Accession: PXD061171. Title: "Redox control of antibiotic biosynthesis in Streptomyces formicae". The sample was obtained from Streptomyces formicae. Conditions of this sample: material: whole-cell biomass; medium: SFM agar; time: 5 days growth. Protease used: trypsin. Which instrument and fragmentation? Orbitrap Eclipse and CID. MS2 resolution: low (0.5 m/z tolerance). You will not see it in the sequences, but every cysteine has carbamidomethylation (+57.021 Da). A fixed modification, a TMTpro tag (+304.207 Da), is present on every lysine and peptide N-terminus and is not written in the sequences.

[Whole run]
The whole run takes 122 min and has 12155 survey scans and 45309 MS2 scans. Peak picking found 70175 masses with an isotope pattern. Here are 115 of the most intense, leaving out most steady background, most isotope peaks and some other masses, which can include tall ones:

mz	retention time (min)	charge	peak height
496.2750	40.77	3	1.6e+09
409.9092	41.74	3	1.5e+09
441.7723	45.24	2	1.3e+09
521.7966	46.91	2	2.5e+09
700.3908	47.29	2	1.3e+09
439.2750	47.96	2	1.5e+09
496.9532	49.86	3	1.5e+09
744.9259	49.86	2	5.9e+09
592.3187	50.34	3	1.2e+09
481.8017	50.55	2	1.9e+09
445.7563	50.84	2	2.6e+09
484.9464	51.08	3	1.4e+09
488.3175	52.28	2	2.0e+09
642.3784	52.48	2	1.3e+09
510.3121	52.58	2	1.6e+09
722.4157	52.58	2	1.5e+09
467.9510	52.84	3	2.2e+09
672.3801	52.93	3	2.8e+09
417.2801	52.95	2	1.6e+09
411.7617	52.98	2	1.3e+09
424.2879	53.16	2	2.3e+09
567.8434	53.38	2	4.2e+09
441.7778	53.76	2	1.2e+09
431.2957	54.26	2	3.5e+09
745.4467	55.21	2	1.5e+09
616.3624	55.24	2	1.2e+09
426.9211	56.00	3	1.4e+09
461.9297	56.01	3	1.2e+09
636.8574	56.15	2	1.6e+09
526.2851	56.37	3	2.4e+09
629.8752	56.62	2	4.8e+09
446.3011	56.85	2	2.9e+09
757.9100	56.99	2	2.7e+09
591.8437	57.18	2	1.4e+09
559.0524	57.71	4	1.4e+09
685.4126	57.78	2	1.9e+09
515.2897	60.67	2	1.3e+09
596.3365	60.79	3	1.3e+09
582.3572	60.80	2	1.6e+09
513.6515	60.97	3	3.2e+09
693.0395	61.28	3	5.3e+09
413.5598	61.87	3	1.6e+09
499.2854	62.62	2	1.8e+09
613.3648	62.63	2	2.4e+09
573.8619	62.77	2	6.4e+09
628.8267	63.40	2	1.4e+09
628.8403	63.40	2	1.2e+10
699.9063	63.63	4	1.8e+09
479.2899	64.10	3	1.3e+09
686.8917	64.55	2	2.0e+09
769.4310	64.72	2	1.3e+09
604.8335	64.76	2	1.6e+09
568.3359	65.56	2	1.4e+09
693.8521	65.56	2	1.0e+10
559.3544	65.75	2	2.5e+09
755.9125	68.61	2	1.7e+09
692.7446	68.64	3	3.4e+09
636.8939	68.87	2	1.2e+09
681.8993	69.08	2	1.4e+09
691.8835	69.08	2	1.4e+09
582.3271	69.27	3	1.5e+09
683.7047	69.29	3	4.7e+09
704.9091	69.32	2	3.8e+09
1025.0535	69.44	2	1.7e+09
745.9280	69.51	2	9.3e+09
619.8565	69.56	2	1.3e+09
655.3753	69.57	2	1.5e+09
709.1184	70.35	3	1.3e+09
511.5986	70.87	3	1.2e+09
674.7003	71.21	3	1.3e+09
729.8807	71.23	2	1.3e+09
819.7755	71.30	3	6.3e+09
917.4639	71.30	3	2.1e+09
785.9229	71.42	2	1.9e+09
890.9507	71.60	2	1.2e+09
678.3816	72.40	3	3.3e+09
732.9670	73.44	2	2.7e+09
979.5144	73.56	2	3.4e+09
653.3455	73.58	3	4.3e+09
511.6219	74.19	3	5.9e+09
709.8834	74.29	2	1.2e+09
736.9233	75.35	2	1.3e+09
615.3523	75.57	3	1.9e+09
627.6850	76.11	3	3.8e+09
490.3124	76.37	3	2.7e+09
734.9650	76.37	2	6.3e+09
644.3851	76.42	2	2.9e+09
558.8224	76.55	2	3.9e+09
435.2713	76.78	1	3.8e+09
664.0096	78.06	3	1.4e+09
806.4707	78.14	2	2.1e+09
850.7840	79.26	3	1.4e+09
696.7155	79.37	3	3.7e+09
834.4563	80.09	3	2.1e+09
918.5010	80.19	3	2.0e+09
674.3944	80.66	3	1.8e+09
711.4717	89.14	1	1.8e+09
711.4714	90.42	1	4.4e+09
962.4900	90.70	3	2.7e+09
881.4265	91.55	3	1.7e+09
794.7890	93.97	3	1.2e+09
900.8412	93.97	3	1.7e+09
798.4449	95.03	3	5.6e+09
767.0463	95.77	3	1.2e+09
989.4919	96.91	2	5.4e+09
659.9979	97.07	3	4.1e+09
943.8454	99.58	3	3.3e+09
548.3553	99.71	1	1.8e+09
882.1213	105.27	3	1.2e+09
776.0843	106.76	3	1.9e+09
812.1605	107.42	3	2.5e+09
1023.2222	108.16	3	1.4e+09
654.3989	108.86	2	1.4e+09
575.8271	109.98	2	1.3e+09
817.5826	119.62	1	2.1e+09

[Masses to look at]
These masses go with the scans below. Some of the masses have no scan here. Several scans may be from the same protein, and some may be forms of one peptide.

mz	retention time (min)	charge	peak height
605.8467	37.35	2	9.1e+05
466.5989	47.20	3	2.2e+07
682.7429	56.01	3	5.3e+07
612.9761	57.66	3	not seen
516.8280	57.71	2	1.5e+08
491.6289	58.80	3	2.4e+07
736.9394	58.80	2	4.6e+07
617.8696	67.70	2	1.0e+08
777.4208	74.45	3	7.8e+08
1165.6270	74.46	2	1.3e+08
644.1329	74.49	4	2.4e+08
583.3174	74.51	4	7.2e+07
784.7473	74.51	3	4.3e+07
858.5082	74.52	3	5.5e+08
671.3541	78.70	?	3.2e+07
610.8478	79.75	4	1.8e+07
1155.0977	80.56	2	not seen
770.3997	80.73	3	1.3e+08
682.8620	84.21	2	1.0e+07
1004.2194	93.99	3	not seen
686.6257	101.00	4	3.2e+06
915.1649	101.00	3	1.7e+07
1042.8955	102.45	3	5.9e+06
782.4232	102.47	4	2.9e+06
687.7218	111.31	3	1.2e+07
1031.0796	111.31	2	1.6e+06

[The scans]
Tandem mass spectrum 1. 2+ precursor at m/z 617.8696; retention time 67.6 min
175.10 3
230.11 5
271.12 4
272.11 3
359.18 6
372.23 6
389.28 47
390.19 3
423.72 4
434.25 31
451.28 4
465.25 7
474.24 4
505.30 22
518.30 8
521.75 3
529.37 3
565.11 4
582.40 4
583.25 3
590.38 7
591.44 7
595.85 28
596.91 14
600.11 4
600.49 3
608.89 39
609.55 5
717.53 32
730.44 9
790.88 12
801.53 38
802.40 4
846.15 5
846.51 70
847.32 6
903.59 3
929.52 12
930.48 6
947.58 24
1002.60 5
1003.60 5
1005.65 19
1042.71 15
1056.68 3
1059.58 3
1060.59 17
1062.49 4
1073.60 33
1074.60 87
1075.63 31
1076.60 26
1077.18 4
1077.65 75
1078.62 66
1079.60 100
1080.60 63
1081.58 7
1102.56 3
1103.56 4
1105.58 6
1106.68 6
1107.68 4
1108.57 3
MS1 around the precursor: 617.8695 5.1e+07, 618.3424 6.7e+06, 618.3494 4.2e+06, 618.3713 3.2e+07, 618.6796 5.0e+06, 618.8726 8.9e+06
Matched peaks:
- 175.10: y1
- 389.28: y3
- 518.30: y4
- 730.44: y6
- 801.53: y7
- 434.25: b1
- 505.30: b2
- 717.53: b4
- 846.51: b5
- 947.58: b6
- 1060.59: b7
- 271.12: y2-NH3
- 372.23: y3-NH3
- 929.52: b6-H2O
- 1042.71: b7-H2O
- 590.38: a3
- 608.89: parent-H2O++
- 390.19: y3 isotope
- 802.40: y7 isotope
- 847.32: b5 isotope
- 930.48: b6-H2O isotope
Candidates, best first:
  EALVETLR, 99%
Protein: FAD-dependent oxidoreductase (KY5_5986c, A0A291QHP9)

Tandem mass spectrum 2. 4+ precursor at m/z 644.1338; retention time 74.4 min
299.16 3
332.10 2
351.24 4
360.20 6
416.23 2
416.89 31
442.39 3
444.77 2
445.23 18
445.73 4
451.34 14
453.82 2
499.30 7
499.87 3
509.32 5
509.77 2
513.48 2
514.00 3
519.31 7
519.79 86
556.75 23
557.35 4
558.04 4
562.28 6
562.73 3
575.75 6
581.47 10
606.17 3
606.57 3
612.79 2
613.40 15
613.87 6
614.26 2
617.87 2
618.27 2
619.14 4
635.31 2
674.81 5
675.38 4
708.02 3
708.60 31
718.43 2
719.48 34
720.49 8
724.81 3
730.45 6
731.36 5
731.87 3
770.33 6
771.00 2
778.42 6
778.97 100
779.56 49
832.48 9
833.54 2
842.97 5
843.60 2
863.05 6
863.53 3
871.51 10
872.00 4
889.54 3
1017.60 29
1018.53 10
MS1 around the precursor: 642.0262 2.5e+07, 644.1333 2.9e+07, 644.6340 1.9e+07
Matched peaks:
- 451.34: y1
- 730.45: y7++
- 778.97: y8++
- 519.79: y8+++
- 842.97: y9++
- 581.47: y10+++
- 719.48: b4
- 832.48: b5
- 416.89: b5++
- 889.54: b6
- 445.23: b6++
- 1017.60: b7
- 613.40: y5++ or y11-H2O+++
- 871.51: y10++ or b6-H2O
- 720.49: b4 isotope
- 833.54: b5 isotope
- 1018.53: b7 isotope
Candidates, best first:
  EATLLGQPYALDNKK, 99%
Protein: Elongation factor Ts (tsf, A0A291QGI1)

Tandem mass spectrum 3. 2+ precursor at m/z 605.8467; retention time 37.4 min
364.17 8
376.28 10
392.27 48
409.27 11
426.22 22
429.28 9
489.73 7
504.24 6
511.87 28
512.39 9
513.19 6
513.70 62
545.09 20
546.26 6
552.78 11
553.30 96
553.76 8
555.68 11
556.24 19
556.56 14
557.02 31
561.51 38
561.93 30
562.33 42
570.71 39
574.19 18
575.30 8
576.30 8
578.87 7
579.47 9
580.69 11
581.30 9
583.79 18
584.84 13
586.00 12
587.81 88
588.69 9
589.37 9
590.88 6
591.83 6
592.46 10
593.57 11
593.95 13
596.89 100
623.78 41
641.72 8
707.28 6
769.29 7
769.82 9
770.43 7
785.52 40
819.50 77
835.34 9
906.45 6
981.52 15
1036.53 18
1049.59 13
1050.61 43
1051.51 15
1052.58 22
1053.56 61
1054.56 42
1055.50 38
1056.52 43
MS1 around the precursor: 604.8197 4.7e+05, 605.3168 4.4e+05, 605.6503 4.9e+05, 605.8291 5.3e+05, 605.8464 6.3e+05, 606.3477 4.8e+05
Matched peaks:
- 426.22: y4
- 819.50: y9
- 392.27: b1
- 785.52: b6
- 1036.53: b9
- 409.27: y4-NH3
- 364.17: a1
- 596.89: parent-H2O++
Candidates, best first:
  SPGPAAPPGR, 98%
Protein: FAD-dependent oxidoreductase (KY5_5986c, A0A291QHP9)

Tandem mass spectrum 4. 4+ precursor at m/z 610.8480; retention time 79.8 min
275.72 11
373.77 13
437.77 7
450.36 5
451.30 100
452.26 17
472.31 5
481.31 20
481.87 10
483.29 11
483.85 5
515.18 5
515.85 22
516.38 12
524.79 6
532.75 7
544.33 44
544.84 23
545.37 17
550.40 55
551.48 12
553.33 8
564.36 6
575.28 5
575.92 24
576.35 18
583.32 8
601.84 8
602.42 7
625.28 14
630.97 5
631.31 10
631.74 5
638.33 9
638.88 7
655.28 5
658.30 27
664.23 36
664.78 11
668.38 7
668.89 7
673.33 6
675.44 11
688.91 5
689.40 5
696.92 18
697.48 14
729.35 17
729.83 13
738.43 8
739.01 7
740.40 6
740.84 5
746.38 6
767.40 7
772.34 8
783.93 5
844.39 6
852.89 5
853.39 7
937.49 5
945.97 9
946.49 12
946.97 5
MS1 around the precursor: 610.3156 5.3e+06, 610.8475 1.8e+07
Matched peaks:
- 451.30: y1
- 550.40: y2
- 275.72: y2++
- 483.29: y6++
- 532.75: y7++
- 583.32: y8++
- 668.38: y10++
- 696.92: y11++
- 740.40: y12++
- 783.93: y13++
- 576.35: b3
- 675.44: b4
- 746.38: b5
- 553.33: b9++
- 638.33: b11++
- 738.43: b13++
- 946.49: b17++
- 544.33: b9-H2O++
- 452.26: y1 isotope
- 551.48: y2 isotope
Candidates, best first:
  AVTVAQSSGIGTVGDGWVK, 99%
Protein: Non-specific DNA-binding protein Dps / Iron-binding ferritin-like antioxidant protein / Ferroxidase (KY5_5884, A0A291QH19)

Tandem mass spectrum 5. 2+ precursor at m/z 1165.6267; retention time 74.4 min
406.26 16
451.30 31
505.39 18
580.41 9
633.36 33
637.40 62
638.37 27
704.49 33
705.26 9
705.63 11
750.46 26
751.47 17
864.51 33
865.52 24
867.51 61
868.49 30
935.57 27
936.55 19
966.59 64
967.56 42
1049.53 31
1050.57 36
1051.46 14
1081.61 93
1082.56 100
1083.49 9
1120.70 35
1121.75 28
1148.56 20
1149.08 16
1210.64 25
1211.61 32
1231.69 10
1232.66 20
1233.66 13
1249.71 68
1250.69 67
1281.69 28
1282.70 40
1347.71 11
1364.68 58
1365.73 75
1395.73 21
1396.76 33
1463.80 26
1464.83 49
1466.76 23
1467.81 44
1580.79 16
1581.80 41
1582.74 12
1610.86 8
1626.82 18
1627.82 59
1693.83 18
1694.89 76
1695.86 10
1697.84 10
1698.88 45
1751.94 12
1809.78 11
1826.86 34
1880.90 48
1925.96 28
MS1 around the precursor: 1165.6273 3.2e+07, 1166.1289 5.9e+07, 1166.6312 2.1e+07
Matched peaks:
- 451.30: y1
- 580.41: y2
- 637.40: y3
- 750.46: y4
- 864.51: y5
- 935.57: y6
- 1049.53: y7
- 1120.70: y8
- 1249.71: y9
- 1364.68: y10
- 1463.80: y11
- 1626.82: y12
- 1697.84: y13
- 406.26: b1
- 505.39: b2
- 633.36: b3
- 704.49: b4
- 867.51: b5
- 966.59: b6
- 1081.61: b7
- 1210.64: b8
- 1281.69: b9
- 1395.73: b10
- 1466.76: b11
- 1580.79: b12
- 1693.83: b13
- 1231.69: y9-H2O
- 1232.66: y9-NH3
- 1347.71: y10-NH3
- 638.37: y3 isotope
- 868.49: b5 isotope
- 936.55: y6 isotope
- 967.56: b6 isotope
- 1121.75: y8 isotope
- 1233.66: y9-NH3 isotope
- 1250.69: y9 isotope
Candidates, best first:
  TVQAYVDEANANLGEK, 99%
Protein: Elongation factor Ts (tsf, A0A291QGI1)

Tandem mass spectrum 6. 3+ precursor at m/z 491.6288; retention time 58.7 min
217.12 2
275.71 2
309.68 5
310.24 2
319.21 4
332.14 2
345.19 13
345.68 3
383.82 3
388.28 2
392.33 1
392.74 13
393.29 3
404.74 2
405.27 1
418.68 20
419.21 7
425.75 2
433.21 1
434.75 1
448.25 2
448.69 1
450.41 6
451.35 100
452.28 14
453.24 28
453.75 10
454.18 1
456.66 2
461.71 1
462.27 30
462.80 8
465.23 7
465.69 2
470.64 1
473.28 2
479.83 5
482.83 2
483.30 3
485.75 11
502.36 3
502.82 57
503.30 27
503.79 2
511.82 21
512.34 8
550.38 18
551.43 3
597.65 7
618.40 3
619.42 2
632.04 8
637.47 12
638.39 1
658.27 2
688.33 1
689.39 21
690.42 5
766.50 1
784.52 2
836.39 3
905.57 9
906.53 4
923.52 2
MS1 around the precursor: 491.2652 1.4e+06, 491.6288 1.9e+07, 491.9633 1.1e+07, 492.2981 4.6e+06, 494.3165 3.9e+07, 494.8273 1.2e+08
Matched peaks:
- 451.35: y1
- 550.38: y2
- 637.47: y3
- 319.21: y3++
- 784.52: y4
- 392.74: y4++
- 618.40: b3
- 689.39: b4
- 345.19: b4++
- 836.39: b5
- 418.68: b5++
- 923.52: b6
- 462.27: b6++
- 905.57: b6-H2O
- 453.24: b6-H2O++
- 502.82: b7-H2O++
- 511.82: b7++ or y7-H2O++
- 485.75: parent-H2O+++
- 452.28: y1 isotope
- 551.43: y2 isotope
- 619.42: b3 isotope
- 638.39: y3 isotope
- 690.42: b4 isotope
- 906.53: b6-H2O isotope
Candidates, best first:
  QQGAFSVK, 99%
Protein: tRNA-dependent lipid II--amino acid ligase (KY5_4039, A0A291QC39)

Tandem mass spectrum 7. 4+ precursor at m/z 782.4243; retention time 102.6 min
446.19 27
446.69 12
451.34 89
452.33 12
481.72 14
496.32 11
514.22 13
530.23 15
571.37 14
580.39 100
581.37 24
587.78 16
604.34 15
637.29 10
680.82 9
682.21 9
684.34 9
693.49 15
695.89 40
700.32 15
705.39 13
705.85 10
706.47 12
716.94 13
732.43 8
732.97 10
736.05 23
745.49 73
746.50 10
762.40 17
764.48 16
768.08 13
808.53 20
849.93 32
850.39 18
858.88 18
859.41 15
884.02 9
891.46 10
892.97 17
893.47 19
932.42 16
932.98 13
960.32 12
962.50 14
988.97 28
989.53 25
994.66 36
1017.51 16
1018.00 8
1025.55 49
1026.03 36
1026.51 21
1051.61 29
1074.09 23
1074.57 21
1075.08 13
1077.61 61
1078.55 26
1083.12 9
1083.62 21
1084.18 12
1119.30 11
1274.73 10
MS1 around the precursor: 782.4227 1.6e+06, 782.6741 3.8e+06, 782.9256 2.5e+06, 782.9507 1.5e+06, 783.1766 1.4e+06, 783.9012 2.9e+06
Matched peaks:
- 451.34: y1
- 580.39: y2
- 693.49: y3
- 808.53: y4
- 884.02: y13++
- 1025.55: y16++
- 1083.12: y17++
- 604.34: b3
- 705.39: b4
- 762.40: b5
- 891.46: b6
- 962.50: b7
- 1077.61: b8
- 858.88: b14++
- 932.42: b15++
- 988.97: b16++
- 1017.51: b17++
- 736.05: b12-H2O++
- 849.93: b14-H2O++
- 1074.09: b18++ or y17-H2O++
- 452.33: y1 isotope
- 581.37: y2 isotope
- 1078.55: b8 isotope
Candidates, best first:
  VEATGEADPVSQDIFIGITADLEK, 99%
Protein: Non-specific DNA-binding protein Dps / Iron-binding ferritin-like antioxidant protein / Ferroxidase (KY5_5884, A0A291QH19)

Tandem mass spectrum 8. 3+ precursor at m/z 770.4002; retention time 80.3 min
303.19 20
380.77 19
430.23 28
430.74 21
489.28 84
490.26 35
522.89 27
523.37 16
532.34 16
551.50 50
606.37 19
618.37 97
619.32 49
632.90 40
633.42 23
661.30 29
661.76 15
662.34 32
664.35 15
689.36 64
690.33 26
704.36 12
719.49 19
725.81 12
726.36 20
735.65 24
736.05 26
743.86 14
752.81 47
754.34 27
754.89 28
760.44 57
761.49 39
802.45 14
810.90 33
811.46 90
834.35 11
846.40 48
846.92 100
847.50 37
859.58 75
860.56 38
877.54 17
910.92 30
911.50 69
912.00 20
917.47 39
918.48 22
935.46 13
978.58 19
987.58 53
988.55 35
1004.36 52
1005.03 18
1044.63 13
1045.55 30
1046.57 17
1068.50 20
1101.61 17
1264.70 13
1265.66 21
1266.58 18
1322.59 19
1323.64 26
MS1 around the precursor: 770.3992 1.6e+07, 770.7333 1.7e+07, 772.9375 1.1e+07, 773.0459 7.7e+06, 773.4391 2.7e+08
Matched peaks:
- 303.19: y2
- 489.28: y3
- 618.37: y4
- 689.36: y5
- 802.45: y6
- 917.47: y7
- 1045.55: y8
- 1265.66: y10
- 1322.59: y11
- 661.76: y11++
- 725.81: y12++
- 532.34: b3
- 760.44: b5
- 859.58: b6
- 987.58: b7
- 1044.63: b8
- 1101.61: b9
- 551.50: b9++
- 1264.70: b10
- 632.90: b10++
- 754.89: b12++
- 810.90: b13++
- 846.92: b14++
- 910.92: b15++
- 1004.36: b16++
- 490.26: y3 isotope
- 619.32: y4 isotope
- 690.33: y5 isotope
- 860.56: b6 isotope
- 918.48: y7 isotope
- 988.55: b7 isotope
- 1046.57: y8 isotope
- 1266.58: y10 isotope
Candidates, best first:
  AGVEVVQGGYQDLAEWQR, 99%
Protein: tRNA-dependent lipid II--amino acid ligase (KY5_4039, A0A291QC39)

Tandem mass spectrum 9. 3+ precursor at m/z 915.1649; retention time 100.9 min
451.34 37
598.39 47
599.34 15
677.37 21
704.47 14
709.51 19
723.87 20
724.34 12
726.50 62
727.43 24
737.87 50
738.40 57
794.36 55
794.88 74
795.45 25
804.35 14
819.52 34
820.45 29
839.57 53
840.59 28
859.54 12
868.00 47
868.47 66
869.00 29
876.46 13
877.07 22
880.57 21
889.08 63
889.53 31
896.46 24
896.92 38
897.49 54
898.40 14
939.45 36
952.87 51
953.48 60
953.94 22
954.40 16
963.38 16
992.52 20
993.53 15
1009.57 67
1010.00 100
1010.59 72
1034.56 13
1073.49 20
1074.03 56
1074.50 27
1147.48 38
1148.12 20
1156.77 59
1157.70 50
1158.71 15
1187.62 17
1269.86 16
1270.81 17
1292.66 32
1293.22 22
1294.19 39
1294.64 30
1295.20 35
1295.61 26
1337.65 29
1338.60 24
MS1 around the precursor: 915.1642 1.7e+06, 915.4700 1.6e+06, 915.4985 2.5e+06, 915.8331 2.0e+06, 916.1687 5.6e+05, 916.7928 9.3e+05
Matched peaks:
- 451.34: y1
- 598.39: y2
- 726.50: y3
- 839.57: y4
- 1156.77: y7
- 1269.86: y8
- 876.46: y12++
- 677.37: b4
- 992.52: b7
- 1337.65: b10
- 737.87: b11++
- 794.36: b12++
- 868.00: b13++
- 896.92: b14++
- 1010.00: b16++
- 1074.03: b17++
- 1147.48: b18++
- 709.51: y3-NH3
- 859.54: b6-H2O
- 599.34: y2 isotope
- 727.43: y3 isotope
- 840.59: y4 isotope
- 993.53: b7 isotope
- 1157.70: y7 isotope
- 1338.60: b10 isotope
Candidates, best first:
  GISDSLDETDHLFGLIQFK, 99%
Protein: tRNA-dependent lipid II--amino acid ligase (KY5_4039, A0A291QC39)

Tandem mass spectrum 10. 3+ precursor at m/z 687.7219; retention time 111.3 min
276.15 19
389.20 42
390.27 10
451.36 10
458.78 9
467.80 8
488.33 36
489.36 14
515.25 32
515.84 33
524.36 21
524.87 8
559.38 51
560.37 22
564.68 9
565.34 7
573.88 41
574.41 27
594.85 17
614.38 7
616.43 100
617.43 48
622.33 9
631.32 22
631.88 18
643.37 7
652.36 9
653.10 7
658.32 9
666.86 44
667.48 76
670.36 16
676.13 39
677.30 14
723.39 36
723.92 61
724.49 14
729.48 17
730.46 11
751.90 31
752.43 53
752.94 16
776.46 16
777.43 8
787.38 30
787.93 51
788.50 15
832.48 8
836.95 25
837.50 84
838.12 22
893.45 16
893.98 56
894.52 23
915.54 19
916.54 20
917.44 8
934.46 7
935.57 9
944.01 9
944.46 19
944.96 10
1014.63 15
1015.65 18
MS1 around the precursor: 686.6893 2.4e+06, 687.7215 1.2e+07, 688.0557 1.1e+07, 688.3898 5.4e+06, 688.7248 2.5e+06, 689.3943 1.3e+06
Matched peaks:
- 276.15: y2
- 389.20: y3
- 488.33: y4
- 559.38: y5
- 616.43: y6
- 729.48: y7
- 915.54: y9
- 1014.63: y10
- 643.37: y13++
- 776.46: b5
- 934.46: b7
- 467.80: b7++
- 573.88: b9++
- 631.32: b10++
- 666.86: b11++
- 723.39: b12++
- 751.90: b13++
- 787.38: b14++
- 836.95: b15++
- 893.98: b16++
- 944.01: b17++
- 916.54: b7-H2O
- 564.68: y11++ or b9-H2O++
- 390.27: y3 isotope
- 489.36: y4 isotope
- 560.37: y5 isotope
- 617.43: y6 isotope
- 777.43: b5 isotope
- 917.44: b7-H2O isotope
Candidates, best first:
  DADAVGTLVDALGAVITR, 99%
Protein: Non-specific DNA-binding protein Dps / Iron-binding ferritin-like antioxidant protein / Ferroxidase (KY5_5884, A0A291QH19)

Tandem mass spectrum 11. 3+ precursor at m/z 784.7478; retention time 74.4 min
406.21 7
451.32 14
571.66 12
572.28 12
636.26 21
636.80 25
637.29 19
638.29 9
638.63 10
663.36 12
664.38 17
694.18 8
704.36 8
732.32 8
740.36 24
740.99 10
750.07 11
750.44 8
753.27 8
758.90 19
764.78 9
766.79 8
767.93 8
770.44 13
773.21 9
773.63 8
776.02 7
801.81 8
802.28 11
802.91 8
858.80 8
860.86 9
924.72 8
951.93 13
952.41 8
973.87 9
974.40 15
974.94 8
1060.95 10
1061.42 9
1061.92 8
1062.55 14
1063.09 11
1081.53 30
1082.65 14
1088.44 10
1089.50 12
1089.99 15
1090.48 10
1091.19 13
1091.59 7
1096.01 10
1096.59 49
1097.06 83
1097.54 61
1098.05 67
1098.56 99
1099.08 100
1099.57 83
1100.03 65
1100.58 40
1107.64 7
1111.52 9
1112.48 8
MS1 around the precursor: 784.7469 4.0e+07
Matched peaks:
- 451.32: y1
- 750.44: y4
- 636.80: y9++
- 694.18: y10++
- 860.86: y13++
- 924.72: y14++
- 974.40: y15++
- 406.21: b1
- 704.36: b4
- 1081.53: b7
- 801.81: b12++
- 732.32: y4-H2O
- 1082.65: b7 isotope
Candidates, best first:
  TVQAYVDEANANLGEK with a sodium ion in place of a proton (+21.982 Da) (unlocalised), 40%
  anything else, 60%
Protein: Elongation factor Ts (tsf, A0A291QGI1), if the peptide is right

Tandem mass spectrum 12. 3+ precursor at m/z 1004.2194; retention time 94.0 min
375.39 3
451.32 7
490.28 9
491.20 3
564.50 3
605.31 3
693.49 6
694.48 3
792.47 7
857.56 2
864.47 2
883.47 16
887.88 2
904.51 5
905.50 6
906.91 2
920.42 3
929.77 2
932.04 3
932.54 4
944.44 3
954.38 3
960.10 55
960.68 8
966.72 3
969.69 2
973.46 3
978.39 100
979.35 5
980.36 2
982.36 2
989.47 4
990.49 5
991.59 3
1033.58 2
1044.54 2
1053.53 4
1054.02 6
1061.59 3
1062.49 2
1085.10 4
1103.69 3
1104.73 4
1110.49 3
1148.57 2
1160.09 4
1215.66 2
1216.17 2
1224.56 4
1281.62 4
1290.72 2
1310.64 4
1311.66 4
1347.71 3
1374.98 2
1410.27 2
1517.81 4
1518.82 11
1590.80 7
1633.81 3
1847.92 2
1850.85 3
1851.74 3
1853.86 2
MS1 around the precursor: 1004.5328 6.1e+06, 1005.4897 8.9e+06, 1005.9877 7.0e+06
Matched peaks:
- 451.32: y1
- 693.49: y3
- 792.47: y4
- 905.50: y5
- 1061.59: y7
- 1148.57: y8
- 989.47: y16++
- 1033.58: b8
- 932.04: b16++
- 1053.53: b19++
- 694.48: y3 isotope
Candidates, best first:
  SAEN[Deamidated]GAVVSLIADDNTSGVIVELK, 80%
  anything else, 20%
Protein: Elongation factor Ts (tsf, A0A291QGI1), if the peptide is right

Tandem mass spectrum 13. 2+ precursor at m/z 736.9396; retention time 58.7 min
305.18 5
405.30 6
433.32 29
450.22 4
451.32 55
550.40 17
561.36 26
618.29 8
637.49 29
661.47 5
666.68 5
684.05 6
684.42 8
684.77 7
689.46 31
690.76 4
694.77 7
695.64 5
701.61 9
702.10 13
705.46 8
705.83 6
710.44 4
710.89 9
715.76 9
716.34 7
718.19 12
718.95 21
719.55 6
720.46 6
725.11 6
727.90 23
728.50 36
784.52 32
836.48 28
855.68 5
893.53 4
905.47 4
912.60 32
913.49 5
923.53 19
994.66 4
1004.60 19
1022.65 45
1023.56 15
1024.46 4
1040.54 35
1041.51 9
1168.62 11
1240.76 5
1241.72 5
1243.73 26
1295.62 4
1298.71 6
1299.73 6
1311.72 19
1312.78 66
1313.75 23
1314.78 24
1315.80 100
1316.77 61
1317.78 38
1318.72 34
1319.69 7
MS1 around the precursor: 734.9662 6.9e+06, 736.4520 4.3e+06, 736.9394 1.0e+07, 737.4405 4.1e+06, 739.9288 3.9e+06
Same neutral mass as scan 6, at another charge and at about the same time. The peaks in common include scan 6's b3, b4, b5, b6, y1, y2, y3 and y4.
Matched peaks:
- 451.32: y1
- 550.40: y2
- 637.49: y3
- 784.52: y4
- 855.68: y5
- 912.60: y6
- 1040.54: y7
- 433.32: b1
- 561.36: b2
- 618.29: b3
- 689.46: b4
- 836.48: b5
- 923.53: b6
- 1022.65: b7
- 905.47: b6-H2O
- 1004.60: b7-H2O
- 405.30: a1
- 661.47: a4
- 994.66: a7
- 727.90: parent-H2O++
- 913.49: y6 isotope
- 1023.56: b7 isotope
- 1041.51: y7 isotope
Candidates, best first:
  QQGAFSVK, 99%
Protein: tRNA-dependent lipid II--amino acid ligase (KY5_4039, A0A291QC39)

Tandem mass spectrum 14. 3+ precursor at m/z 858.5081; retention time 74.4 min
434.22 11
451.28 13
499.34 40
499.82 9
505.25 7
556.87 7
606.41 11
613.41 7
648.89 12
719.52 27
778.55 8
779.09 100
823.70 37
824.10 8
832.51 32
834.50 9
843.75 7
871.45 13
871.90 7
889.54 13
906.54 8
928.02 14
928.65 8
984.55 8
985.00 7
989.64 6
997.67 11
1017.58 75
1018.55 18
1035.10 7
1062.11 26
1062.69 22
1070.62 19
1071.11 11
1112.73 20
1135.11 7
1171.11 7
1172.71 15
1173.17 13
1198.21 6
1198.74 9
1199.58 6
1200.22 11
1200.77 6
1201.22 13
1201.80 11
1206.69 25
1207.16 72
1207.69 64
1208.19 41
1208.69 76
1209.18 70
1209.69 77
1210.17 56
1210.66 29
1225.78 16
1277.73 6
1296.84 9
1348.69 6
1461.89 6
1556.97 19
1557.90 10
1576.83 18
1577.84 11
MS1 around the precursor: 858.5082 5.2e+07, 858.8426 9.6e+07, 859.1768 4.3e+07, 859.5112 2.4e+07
Same neutral mass as scan 2, at another charge and at about the same time. Recurring here: scan 2's b4, b5, b6, b7, y1 and y8++.
Matched peaks:
- 451.28: y1
- 997.67: y3
- 499.34: y3++
- 1112.73: y4
- 556.87: y4++
- 1225.78: y5
- 1296.84: y6
- 648.89: y6++
- 1556.97: y8
- 779.09: y8++
- 928.02: y11++
- 984.55: y12++
- 1035.10: y13++
- 1070.62: y14++
- 434.22: b1
- 505.25: b2
- 606.41: b3
- 719.52: b4
- 832.51: b5
- 889.54: b6
- 1017.58: b7
- 1277.73: b9
- 1348.69: b10
- 1461.89: b11
- 1576.83: b12
- 989.64: a7
- 871.45: y10++ or b6-H2O
- 1018.55: b7 isotope
- 1557.90: y8 isotope
- 1577.84: b12 isotope
Candidates, best first:
  EATLLGQPYALDNKK, 99%
Protein: Elongation factor Ts (tsf, A0A291QGI1)

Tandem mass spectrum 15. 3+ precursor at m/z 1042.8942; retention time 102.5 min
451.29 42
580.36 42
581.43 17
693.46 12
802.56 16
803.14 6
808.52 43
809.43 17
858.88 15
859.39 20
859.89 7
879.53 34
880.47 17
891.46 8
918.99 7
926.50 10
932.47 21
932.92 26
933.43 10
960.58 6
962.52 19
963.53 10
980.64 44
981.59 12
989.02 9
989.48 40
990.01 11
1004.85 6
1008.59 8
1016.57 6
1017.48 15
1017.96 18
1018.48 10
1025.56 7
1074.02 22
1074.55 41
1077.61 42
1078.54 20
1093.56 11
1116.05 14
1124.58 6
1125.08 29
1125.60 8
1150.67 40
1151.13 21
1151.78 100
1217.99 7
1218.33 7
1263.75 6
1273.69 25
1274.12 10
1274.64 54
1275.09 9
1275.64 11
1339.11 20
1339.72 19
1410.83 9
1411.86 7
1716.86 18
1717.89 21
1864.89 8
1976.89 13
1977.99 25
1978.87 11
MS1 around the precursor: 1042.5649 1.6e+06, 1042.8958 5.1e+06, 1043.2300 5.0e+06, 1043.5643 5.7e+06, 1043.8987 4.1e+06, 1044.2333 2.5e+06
Same neutral mass as scan 7, at another charge and at about the same time. The peaks in common include that scan's b7, b8, b17++, y1, y2, y3, y4 and y16++.
Matched peaks:
- 451.29: y1
- 580.36: y2
- 693.46: y3
- 808.52: y4
- 879.53: y5
- 980.64: y6
- 1093.56: y7
- 1150.67: y8
- 1263.75: y9
- 1410.83: y10
- 1025.56: y16++
- 891.46: b6
- 962.52: b7
- 1077.61: b8
- 1273.69: b10
- 802.56: b13++
- 1716.86: b14
- 859.39: b14++
- 932.92: b15++
- 989.48: b16++
- 1017.96: b17++
- 1074.55: b18++
- 1125.08: b19++
- 1217.99: b21++
- 1274.64: b22++
- 1339.11: b23++
- 1016.57: y16-H2O++
- 1008.59: b17-H2O++
- 1151.13: b20-H2O++
- 581.43: y2 isotope
- 809.43: y4 isotope
- 880.47: y5 isotope
- 981.59: y6 isotope
- 1078.54: b8 isotope
- 1411.86: y10 isotope
- 1717.89: b14 isotope
Candidates, best first:
  VEATGEADPVSQDIFIGITADLEK, 99%
Protein: Non-specific DNA-binding protein Dps / Iron-binding ferritin-like antioxidant protein / Ferroxidase (KY5_5884, A0A291QH19)

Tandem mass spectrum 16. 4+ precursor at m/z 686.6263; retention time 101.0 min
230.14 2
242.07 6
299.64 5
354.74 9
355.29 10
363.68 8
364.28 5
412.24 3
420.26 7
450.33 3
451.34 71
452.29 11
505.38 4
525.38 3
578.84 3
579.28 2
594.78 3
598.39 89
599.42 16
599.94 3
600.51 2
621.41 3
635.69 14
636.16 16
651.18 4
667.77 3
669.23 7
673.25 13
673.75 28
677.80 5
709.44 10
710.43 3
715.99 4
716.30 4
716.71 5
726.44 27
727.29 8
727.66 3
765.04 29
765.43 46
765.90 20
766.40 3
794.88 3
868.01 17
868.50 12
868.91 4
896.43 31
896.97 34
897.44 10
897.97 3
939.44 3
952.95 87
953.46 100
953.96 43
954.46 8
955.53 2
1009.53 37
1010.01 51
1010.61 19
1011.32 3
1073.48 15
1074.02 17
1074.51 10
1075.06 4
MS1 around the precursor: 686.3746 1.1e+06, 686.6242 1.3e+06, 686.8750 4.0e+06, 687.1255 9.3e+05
The same neutral mass as scan 9, at another charge and at about the same time. Shared peaks include scan 9's b14++, b16++, b17++, y1, y2 and y3.
Matched peaks:
- 451.34: y1
- 598.39: y2
- 726.44: y3
- 363.68: y3++
- 420.26: y4++
- 505.38: y6++
- 635.69: y8++
- 896.43: b14++
- 953.46: b15++
- 1010.01: b16++
- 1074.02: b17++
- 709.44: y3-NH3
- 452.29: y1 isotope
- 599.42: y2 isotope
- 710.43: y3-NH3 isotope
- 727.29: y3 isotope
Candidates, best first:
  GISDSLDETDHLFGLIQFK, 99%
Protein: tRNA-dependent lipid II--amino acid ligase (KY5_4039, A0A291QC39)

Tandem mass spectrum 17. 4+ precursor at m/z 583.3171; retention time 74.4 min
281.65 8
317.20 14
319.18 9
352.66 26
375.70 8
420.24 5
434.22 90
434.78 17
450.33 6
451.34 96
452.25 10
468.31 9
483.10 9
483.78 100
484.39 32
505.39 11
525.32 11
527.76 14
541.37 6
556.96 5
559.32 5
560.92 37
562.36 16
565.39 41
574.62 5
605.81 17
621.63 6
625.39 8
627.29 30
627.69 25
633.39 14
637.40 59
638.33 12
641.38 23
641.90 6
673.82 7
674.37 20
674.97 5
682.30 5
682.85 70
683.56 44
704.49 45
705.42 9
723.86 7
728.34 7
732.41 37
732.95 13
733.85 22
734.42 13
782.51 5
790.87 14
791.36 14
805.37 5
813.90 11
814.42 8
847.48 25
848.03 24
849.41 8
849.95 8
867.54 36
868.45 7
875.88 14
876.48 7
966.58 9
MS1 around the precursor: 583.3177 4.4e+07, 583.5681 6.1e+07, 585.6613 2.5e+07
Same neutral mass as scan 5, at another charge and at about the same time. The peaks in common include that scan's b2, b3, b4, b5, b6, y1 and y3.
Matched peaks:
- 451.34: y1
- 637.40: y3
- 319.18: y3++
- 468.31: y6++
- 525.32: y7++
- 560.92: y8++
- 625.39: y9++
- 682.85: y10++
- 732.41: y11++
- 813.90: y12++
- 505.39: b2
- 633.39: b3
- 704.49: b4
- 867.54: b5
- 966.58: b6
- 605.81: b8++
- 641.38: b9++
- 733.85: b11++
- 791.36: b12++
- 875.88: b14++
- 562.36: y2-H2O
- 847.48: b13++ or y5-NH3
- 452.25: y1 isotope
- 638.33: y3 isotope
- 705.42: b4 isotope
- 868.45: b5 isotope
Candidates, best first:
  TVQAYVDEANANLGEK, 99%
Protein: Elongation factor Ts (tsf, A0A291QGI1)

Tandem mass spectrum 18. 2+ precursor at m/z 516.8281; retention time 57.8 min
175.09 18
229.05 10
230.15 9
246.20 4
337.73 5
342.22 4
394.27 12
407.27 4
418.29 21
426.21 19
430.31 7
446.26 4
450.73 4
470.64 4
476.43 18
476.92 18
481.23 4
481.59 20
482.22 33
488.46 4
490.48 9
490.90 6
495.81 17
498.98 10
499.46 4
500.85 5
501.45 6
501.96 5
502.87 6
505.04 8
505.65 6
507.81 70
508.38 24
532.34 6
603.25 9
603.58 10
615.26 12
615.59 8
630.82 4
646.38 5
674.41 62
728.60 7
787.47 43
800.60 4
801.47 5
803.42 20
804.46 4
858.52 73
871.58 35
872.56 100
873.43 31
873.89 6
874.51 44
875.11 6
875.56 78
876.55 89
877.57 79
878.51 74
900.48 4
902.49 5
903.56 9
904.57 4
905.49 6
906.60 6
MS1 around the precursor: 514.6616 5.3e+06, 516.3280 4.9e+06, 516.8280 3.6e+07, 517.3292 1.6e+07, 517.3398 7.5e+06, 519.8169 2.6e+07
Matched peaks:
- 175.09: y1
- 246.20: y2
- 430.31: y4
- 615.26: y6
- 418.29: b1
- 532.34: b2
- 603.25: b3
- 674.41: b4
- 787.47: b5
- 858.52: b6
- 229.05: y2-NH3
- 342.22: y3-NH3
- 646.38: a4
- 507.81: parent-H2O++
Candidates, best first:
  LNAALAR, 99%
Protein: FAD-dependent oxidoreductase (KY5_5986c, A0A291QHP9)

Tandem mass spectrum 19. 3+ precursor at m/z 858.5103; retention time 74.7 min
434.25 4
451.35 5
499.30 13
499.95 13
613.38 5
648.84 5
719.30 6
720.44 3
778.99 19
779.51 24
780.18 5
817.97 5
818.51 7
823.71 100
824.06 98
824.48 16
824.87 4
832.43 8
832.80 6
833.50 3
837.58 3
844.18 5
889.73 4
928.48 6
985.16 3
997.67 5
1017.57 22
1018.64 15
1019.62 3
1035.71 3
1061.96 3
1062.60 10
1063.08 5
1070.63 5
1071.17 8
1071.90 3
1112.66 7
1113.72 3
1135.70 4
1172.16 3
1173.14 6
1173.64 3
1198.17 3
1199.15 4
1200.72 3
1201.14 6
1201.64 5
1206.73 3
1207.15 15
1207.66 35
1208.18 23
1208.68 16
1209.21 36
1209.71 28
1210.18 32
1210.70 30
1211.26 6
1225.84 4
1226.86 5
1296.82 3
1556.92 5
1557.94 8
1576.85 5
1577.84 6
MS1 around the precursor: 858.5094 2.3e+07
The same neutral mass as scan 2, in a different charge state and at about the same time. Shared peaks include that scan's b4, b5, b7, y1 and y8++.
Matched peaks:
- 451.35: y1
- 997.67: y3
- 499.30: y3++
- 1112.66: y4
- 1225.84: y5
- 1296.82: y6
- 648.84: y6++
- 1556.92: y8
- 778.99: y8++
- 1070.63: y14++
- 719.30: b4
- 832.43: b5
- 1017.57: b7
- 1576.85: b12
- 1062.60: b14++
- 1207.66: y5-H2O
- 720.44: b4 isotope
- 1018.64: b7 isotope
- 1113.72: y4 isotope
- 1577.84: b12 isotope
Candidates, best first:
  EATLLGQPYALDNKK, 99%
Protein: Elongation factor Ts (tsf, A0A291QGI1)

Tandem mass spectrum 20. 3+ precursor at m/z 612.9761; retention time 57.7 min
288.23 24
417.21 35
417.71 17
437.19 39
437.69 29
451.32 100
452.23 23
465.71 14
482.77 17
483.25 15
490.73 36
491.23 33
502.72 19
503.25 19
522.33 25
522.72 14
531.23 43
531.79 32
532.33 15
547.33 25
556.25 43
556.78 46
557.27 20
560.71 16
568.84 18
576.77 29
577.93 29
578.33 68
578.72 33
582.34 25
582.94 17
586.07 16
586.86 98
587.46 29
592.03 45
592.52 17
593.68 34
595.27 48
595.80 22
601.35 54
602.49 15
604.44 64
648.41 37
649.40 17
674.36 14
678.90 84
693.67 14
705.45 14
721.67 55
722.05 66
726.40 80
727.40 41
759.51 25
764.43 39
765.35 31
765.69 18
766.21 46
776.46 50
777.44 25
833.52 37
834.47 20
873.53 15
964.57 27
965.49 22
Matched peaks:
- 451.32: y1
- 726.40: y3
- 873.53: y4
- 502.72: y5++
- 531.23: y6++
- 595.27: y8++
- 547.33: b2
- 648.41: b3
- 705.45: b4
- 776.46: b5
- 833.52: b6
- 417.21: b6++
- 964.57: b7
- 482.77: b7++
- 556.25: b8++
- 452.23: y1 isotope
- 649.40: b3 isotope
- 727.40: y3 isotope
- 777.44: b5 isotope
- 834.47: b6 isotope
Candidates, best first:
  ELTGAGMM[Oxidation]DCK, 95%
Protein: Elongation factor Ts (tsf, A0A291QGI1)

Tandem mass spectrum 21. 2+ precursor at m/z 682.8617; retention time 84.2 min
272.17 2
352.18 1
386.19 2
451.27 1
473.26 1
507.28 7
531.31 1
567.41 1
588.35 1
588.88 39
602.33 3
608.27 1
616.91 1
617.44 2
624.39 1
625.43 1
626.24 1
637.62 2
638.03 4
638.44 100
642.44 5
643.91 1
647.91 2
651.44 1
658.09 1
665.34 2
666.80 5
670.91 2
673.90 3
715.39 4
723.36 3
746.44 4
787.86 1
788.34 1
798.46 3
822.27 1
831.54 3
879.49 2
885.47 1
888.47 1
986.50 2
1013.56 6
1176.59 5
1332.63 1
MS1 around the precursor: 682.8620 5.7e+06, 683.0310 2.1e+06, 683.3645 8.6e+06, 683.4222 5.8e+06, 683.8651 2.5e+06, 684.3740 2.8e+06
Matched peaks:
- 798.46: b4
- 1013.56: b7
- 1176.59: b8
- 673.90: parent-H2O++
Candidates, best first:
  FAQFSGAYVA, 90%
Protein: Elongation factor Ts (tsf, A0A291QGI1)

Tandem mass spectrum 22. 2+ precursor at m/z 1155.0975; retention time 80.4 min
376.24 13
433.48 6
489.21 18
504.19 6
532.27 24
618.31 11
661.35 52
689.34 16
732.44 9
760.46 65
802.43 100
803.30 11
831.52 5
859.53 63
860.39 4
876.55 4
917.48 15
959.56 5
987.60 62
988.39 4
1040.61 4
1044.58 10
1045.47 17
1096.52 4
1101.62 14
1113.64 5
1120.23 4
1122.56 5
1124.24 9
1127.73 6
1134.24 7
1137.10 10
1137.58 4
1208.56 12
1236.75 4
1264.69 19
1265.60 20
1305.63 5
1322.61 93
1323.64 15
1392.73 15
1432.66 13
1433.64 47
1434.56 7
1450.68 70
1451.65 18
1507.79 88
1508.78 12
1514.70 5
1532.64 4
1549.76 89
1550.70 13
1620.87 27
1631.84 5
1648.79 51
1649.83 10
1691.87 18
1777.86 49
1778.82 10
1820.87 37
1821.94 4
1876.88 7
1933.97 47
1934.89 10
The same neutral mass as scan 8, at another charge and at about the same time. Recurring here: scan 8's y3, y4, y5, y6, y7, y8, y10 and y11.
Matched peaks:
- 489.21: y3
- 618.31: y4
- 689.34: y5
- 802.43: y6
- 917.48: y7
- 1045.47: y8
- 1208.56: y9
- 1265.60: y10
- 1322.61: y11
- 1450.68: y12
- 1549.76: y13
- 1648.79: y14
- 1777.86: y15
- 1876.88: y16
- 1933.97: y17
- 376.24: b1
- 532.27: b3
- 661.35: b4
- 760.46: b5
- 859.53: b6
- 987.60: b7
- 1044.58: b8
- 1101.62: b9
- 1264.69: b10
- 1392.73: b11
- 1507.79: b12
- 1620.87: b13
- 1691.87: b14
- 1820.87: b15
- 1305.63: y11-NH3
- 1432.66: y12-H2O
- 1433.64: y12-NH3
- 1532.64: y13-NH3
- 1631.84: y14-NH3
- 732.44: a5
- 831.52: a6
- 959.56: a7
- 1236.75: a10
- 803.30: y6 isotope
- 860.39: b6 isotope
- 1323.64: y11 isotope
- 1434.56: y12-NH3 isotope
- 1451.65: y12 isotope
- 1508.78: b12 isotope
- 1550.70: y13 isotope
- 1649.83: y14 isotope
- 1778.82: y15 isotope
- 1821.94: b15 isotope
- 1934.89: y17 isotope
Candidates, best first:
  AGVEVVQGGYQDLAEWQR, 99%
Protein: tRNA-dependent lipid II--amino acid ligase (KY5_4039, A0A291QC39)

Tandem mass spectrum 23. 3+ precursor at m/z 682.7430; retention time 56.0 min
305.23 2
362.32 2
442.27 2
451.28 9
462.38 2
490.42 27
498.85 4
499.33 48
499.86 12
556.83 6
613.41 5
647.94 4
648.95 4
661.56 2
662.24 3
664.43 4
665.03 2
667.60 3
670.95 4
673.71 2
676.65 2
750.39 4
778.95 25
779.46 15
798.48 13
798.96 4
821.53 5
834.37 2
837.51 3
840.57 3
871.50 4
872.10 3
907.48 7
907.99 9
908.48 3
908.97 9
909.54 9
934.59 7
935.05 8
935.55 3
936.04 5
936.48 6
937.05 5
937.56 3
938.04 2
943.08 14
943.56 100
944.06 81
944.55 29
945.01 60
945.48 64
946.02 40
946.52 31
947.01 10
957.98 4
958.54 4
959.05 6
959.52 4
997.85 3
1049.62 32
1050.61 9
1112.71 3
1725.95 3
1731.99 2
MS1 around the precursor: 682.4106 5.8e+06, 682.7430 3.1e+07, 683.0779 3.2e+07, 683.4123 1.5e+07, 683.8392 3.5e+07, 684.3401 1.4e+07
Relative to scan 14, the neutral mass is about 527.30 Da lighter. Shared peaks include that scan's y1, y3, y3++, y4, y6++ and y8++. Shifted by that mass: scan 14's b6 to 362.32 (b1 here), b7 to 490.42 (b2 here), b9 to 750.39 (b4 here), b10 to 821.53 (b5 here), b11 to 934.59 (b6 here).
Matched peaks:
- 451.28: y1
- 997.85: y3
- 499.33: y3++
- 1112.71: y4
- 613.41: y5++
- 648.95: y6++
- 778.95: y8++
- 362.32: b1
- 490.42: b2
- 750.39: b4
- 821.53: b5
- 934.59: b6
- 1049.62: b7
- 798.48: b9++
- 462.38: a2
- 1050.61: b7 isotope
Candidates, best first:
  GQPYALDNKK, 99%
Protein: Elongation factor Ts (tsf, A0A291QGI1)

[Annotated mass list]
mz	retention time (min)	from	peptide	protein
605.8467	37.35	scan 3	SPGPAAPPGR	FAD-dependent oxidoreductase (A0A291QHP9)
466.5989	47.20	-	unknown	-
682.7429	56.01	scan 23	GQPYALDNKK	tsf
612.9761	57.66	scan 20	ELTGAGMM[Oxidation]DCK	tsf
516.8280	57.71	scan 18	LNAALAR	FAD-dependent oxidoreductase (A0A291QHP9)
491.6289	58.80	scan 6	QQGAFSVK	tRNA-dependent lipid II--amino acid ligase (A0A291QC39)
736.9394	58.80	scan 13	QQGAFSVK	tRNA-dependent lipid II--amino acid ligase (A0A291QC39)
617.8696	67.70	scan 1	EALVETLR	FAD-dependent oxidoreductase (A0A291QHP9)
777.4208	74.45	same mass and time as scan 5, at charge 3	TVQAYVDEANANLGEK	tsf
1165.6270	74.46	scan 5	TVQAYVDEANANLGEK	tsf
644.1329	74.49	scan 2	EATLLGQPYALDNKK	tsf
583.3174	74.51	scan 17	TVQAYVDEANANLGEK	tsf
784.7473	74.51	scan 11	TVQAYVDEANANLGEK, carrying a sodium ion in place of a proton (+21.982 Da) at an undetermined site (only a guess)	tsf, if the peptide is right
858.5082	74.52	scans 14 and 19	EATLLGQPYALDNKK	tsf
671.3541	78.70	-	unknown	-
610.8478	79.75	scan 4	AVTVAQSSGIGTVGDGWVK	Non-specific DNA-binding protein Dps / Iron-binding ferritin-like antioxidant protein / Ferroxidase (A0A291QH19)
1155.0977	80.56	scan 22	AGVEVVQGGYQDLAEWQR	tRNA-dependent lipid II--amino acid ligase (A0A291QC39)
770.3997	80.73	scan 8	AGVEVVQGGYQDLAEWQR	tRNA-dependent lipid II--amino acid ligase (A0A291QC39)
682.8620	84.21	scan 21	FAQFSGAYVA	tsf
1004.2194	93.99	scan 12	SAEN[Deamidated]GAVVSLIADDNTSGVIVELK (uncertain)	tsf, if the peptide is right
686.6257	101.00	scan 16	GISDSLDETDHLFGLIQFK	tRNA-dependent lipid II--amino acid ligase (A0A291QC39)
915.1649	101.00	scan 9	GISDSLDETDHLFGLIQFK	tRNA-dependent lipid II--amino acid ligase (A0A291QC39)
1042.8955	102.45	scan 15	VEATGEADPVSQDIFIGITADLEK	Non-specific DNA-binding protein Dps / Iron-binding ferritin-like antioxidant protein / Ferroxidase (A0A291QH19)
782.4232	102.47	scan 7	VEATGEADPVSQDIFIGITADLEK	Non-specific DNA-binding protein Dps / Iron-binding ferritin-like antioxidant protein / Ferroxidase (A0A291QH19)
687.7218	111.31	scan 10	DADAVGTLVDALGAVITR	Non-specific DNA-binding protein Dps / Iron-binding ferritin-like antioxidant protein / Ferroxidase (A0A291QH19)
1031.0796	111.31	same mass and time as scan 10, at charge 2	DADAVGTLVDALGAVITR	Non-specific DNA-binding protein Dps / Iron-binding ferritin-like antioxidant protein / Ferroxidase (A0A291QH19)

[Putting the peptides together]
- Scans 1, 3 and 18: 3 peptides of FAD-dependent oxidoreductase (KY5_5986c, A0A291QHP9). These scans cover residues 104-110, 243-252 and 323-330 of its 445 residues.
- Scans 2, 5, 14, 17, 19, 20, 21 and 23: 5 peptides of Elongation factor Ts (tsf, A0A291QGI1). These scans cover residues 14-24, 123-138, 144-153 and 241-255 of its 278 residues. Scans 11 and 12 may belong here too.
- Scans 4, 7, 10 and 15: 3 peptides of Non-specific DNA-binding protein Dps / Iron-binding ferritin-like antioxidant protein / Ferroxidase (KY5_5884, A0A291QH19). These scans cover residues 82-118 and 123-146 of its 156 residues.
- Scans 6, 8, 9, 13, 16 and 22: 3 peptides of tRNA-dependent lipid II--amino acid ligase (KY5_4039, A0A291QC39). These scans cover residues 100-107, 207-224 and 322-340 of its 373 residues.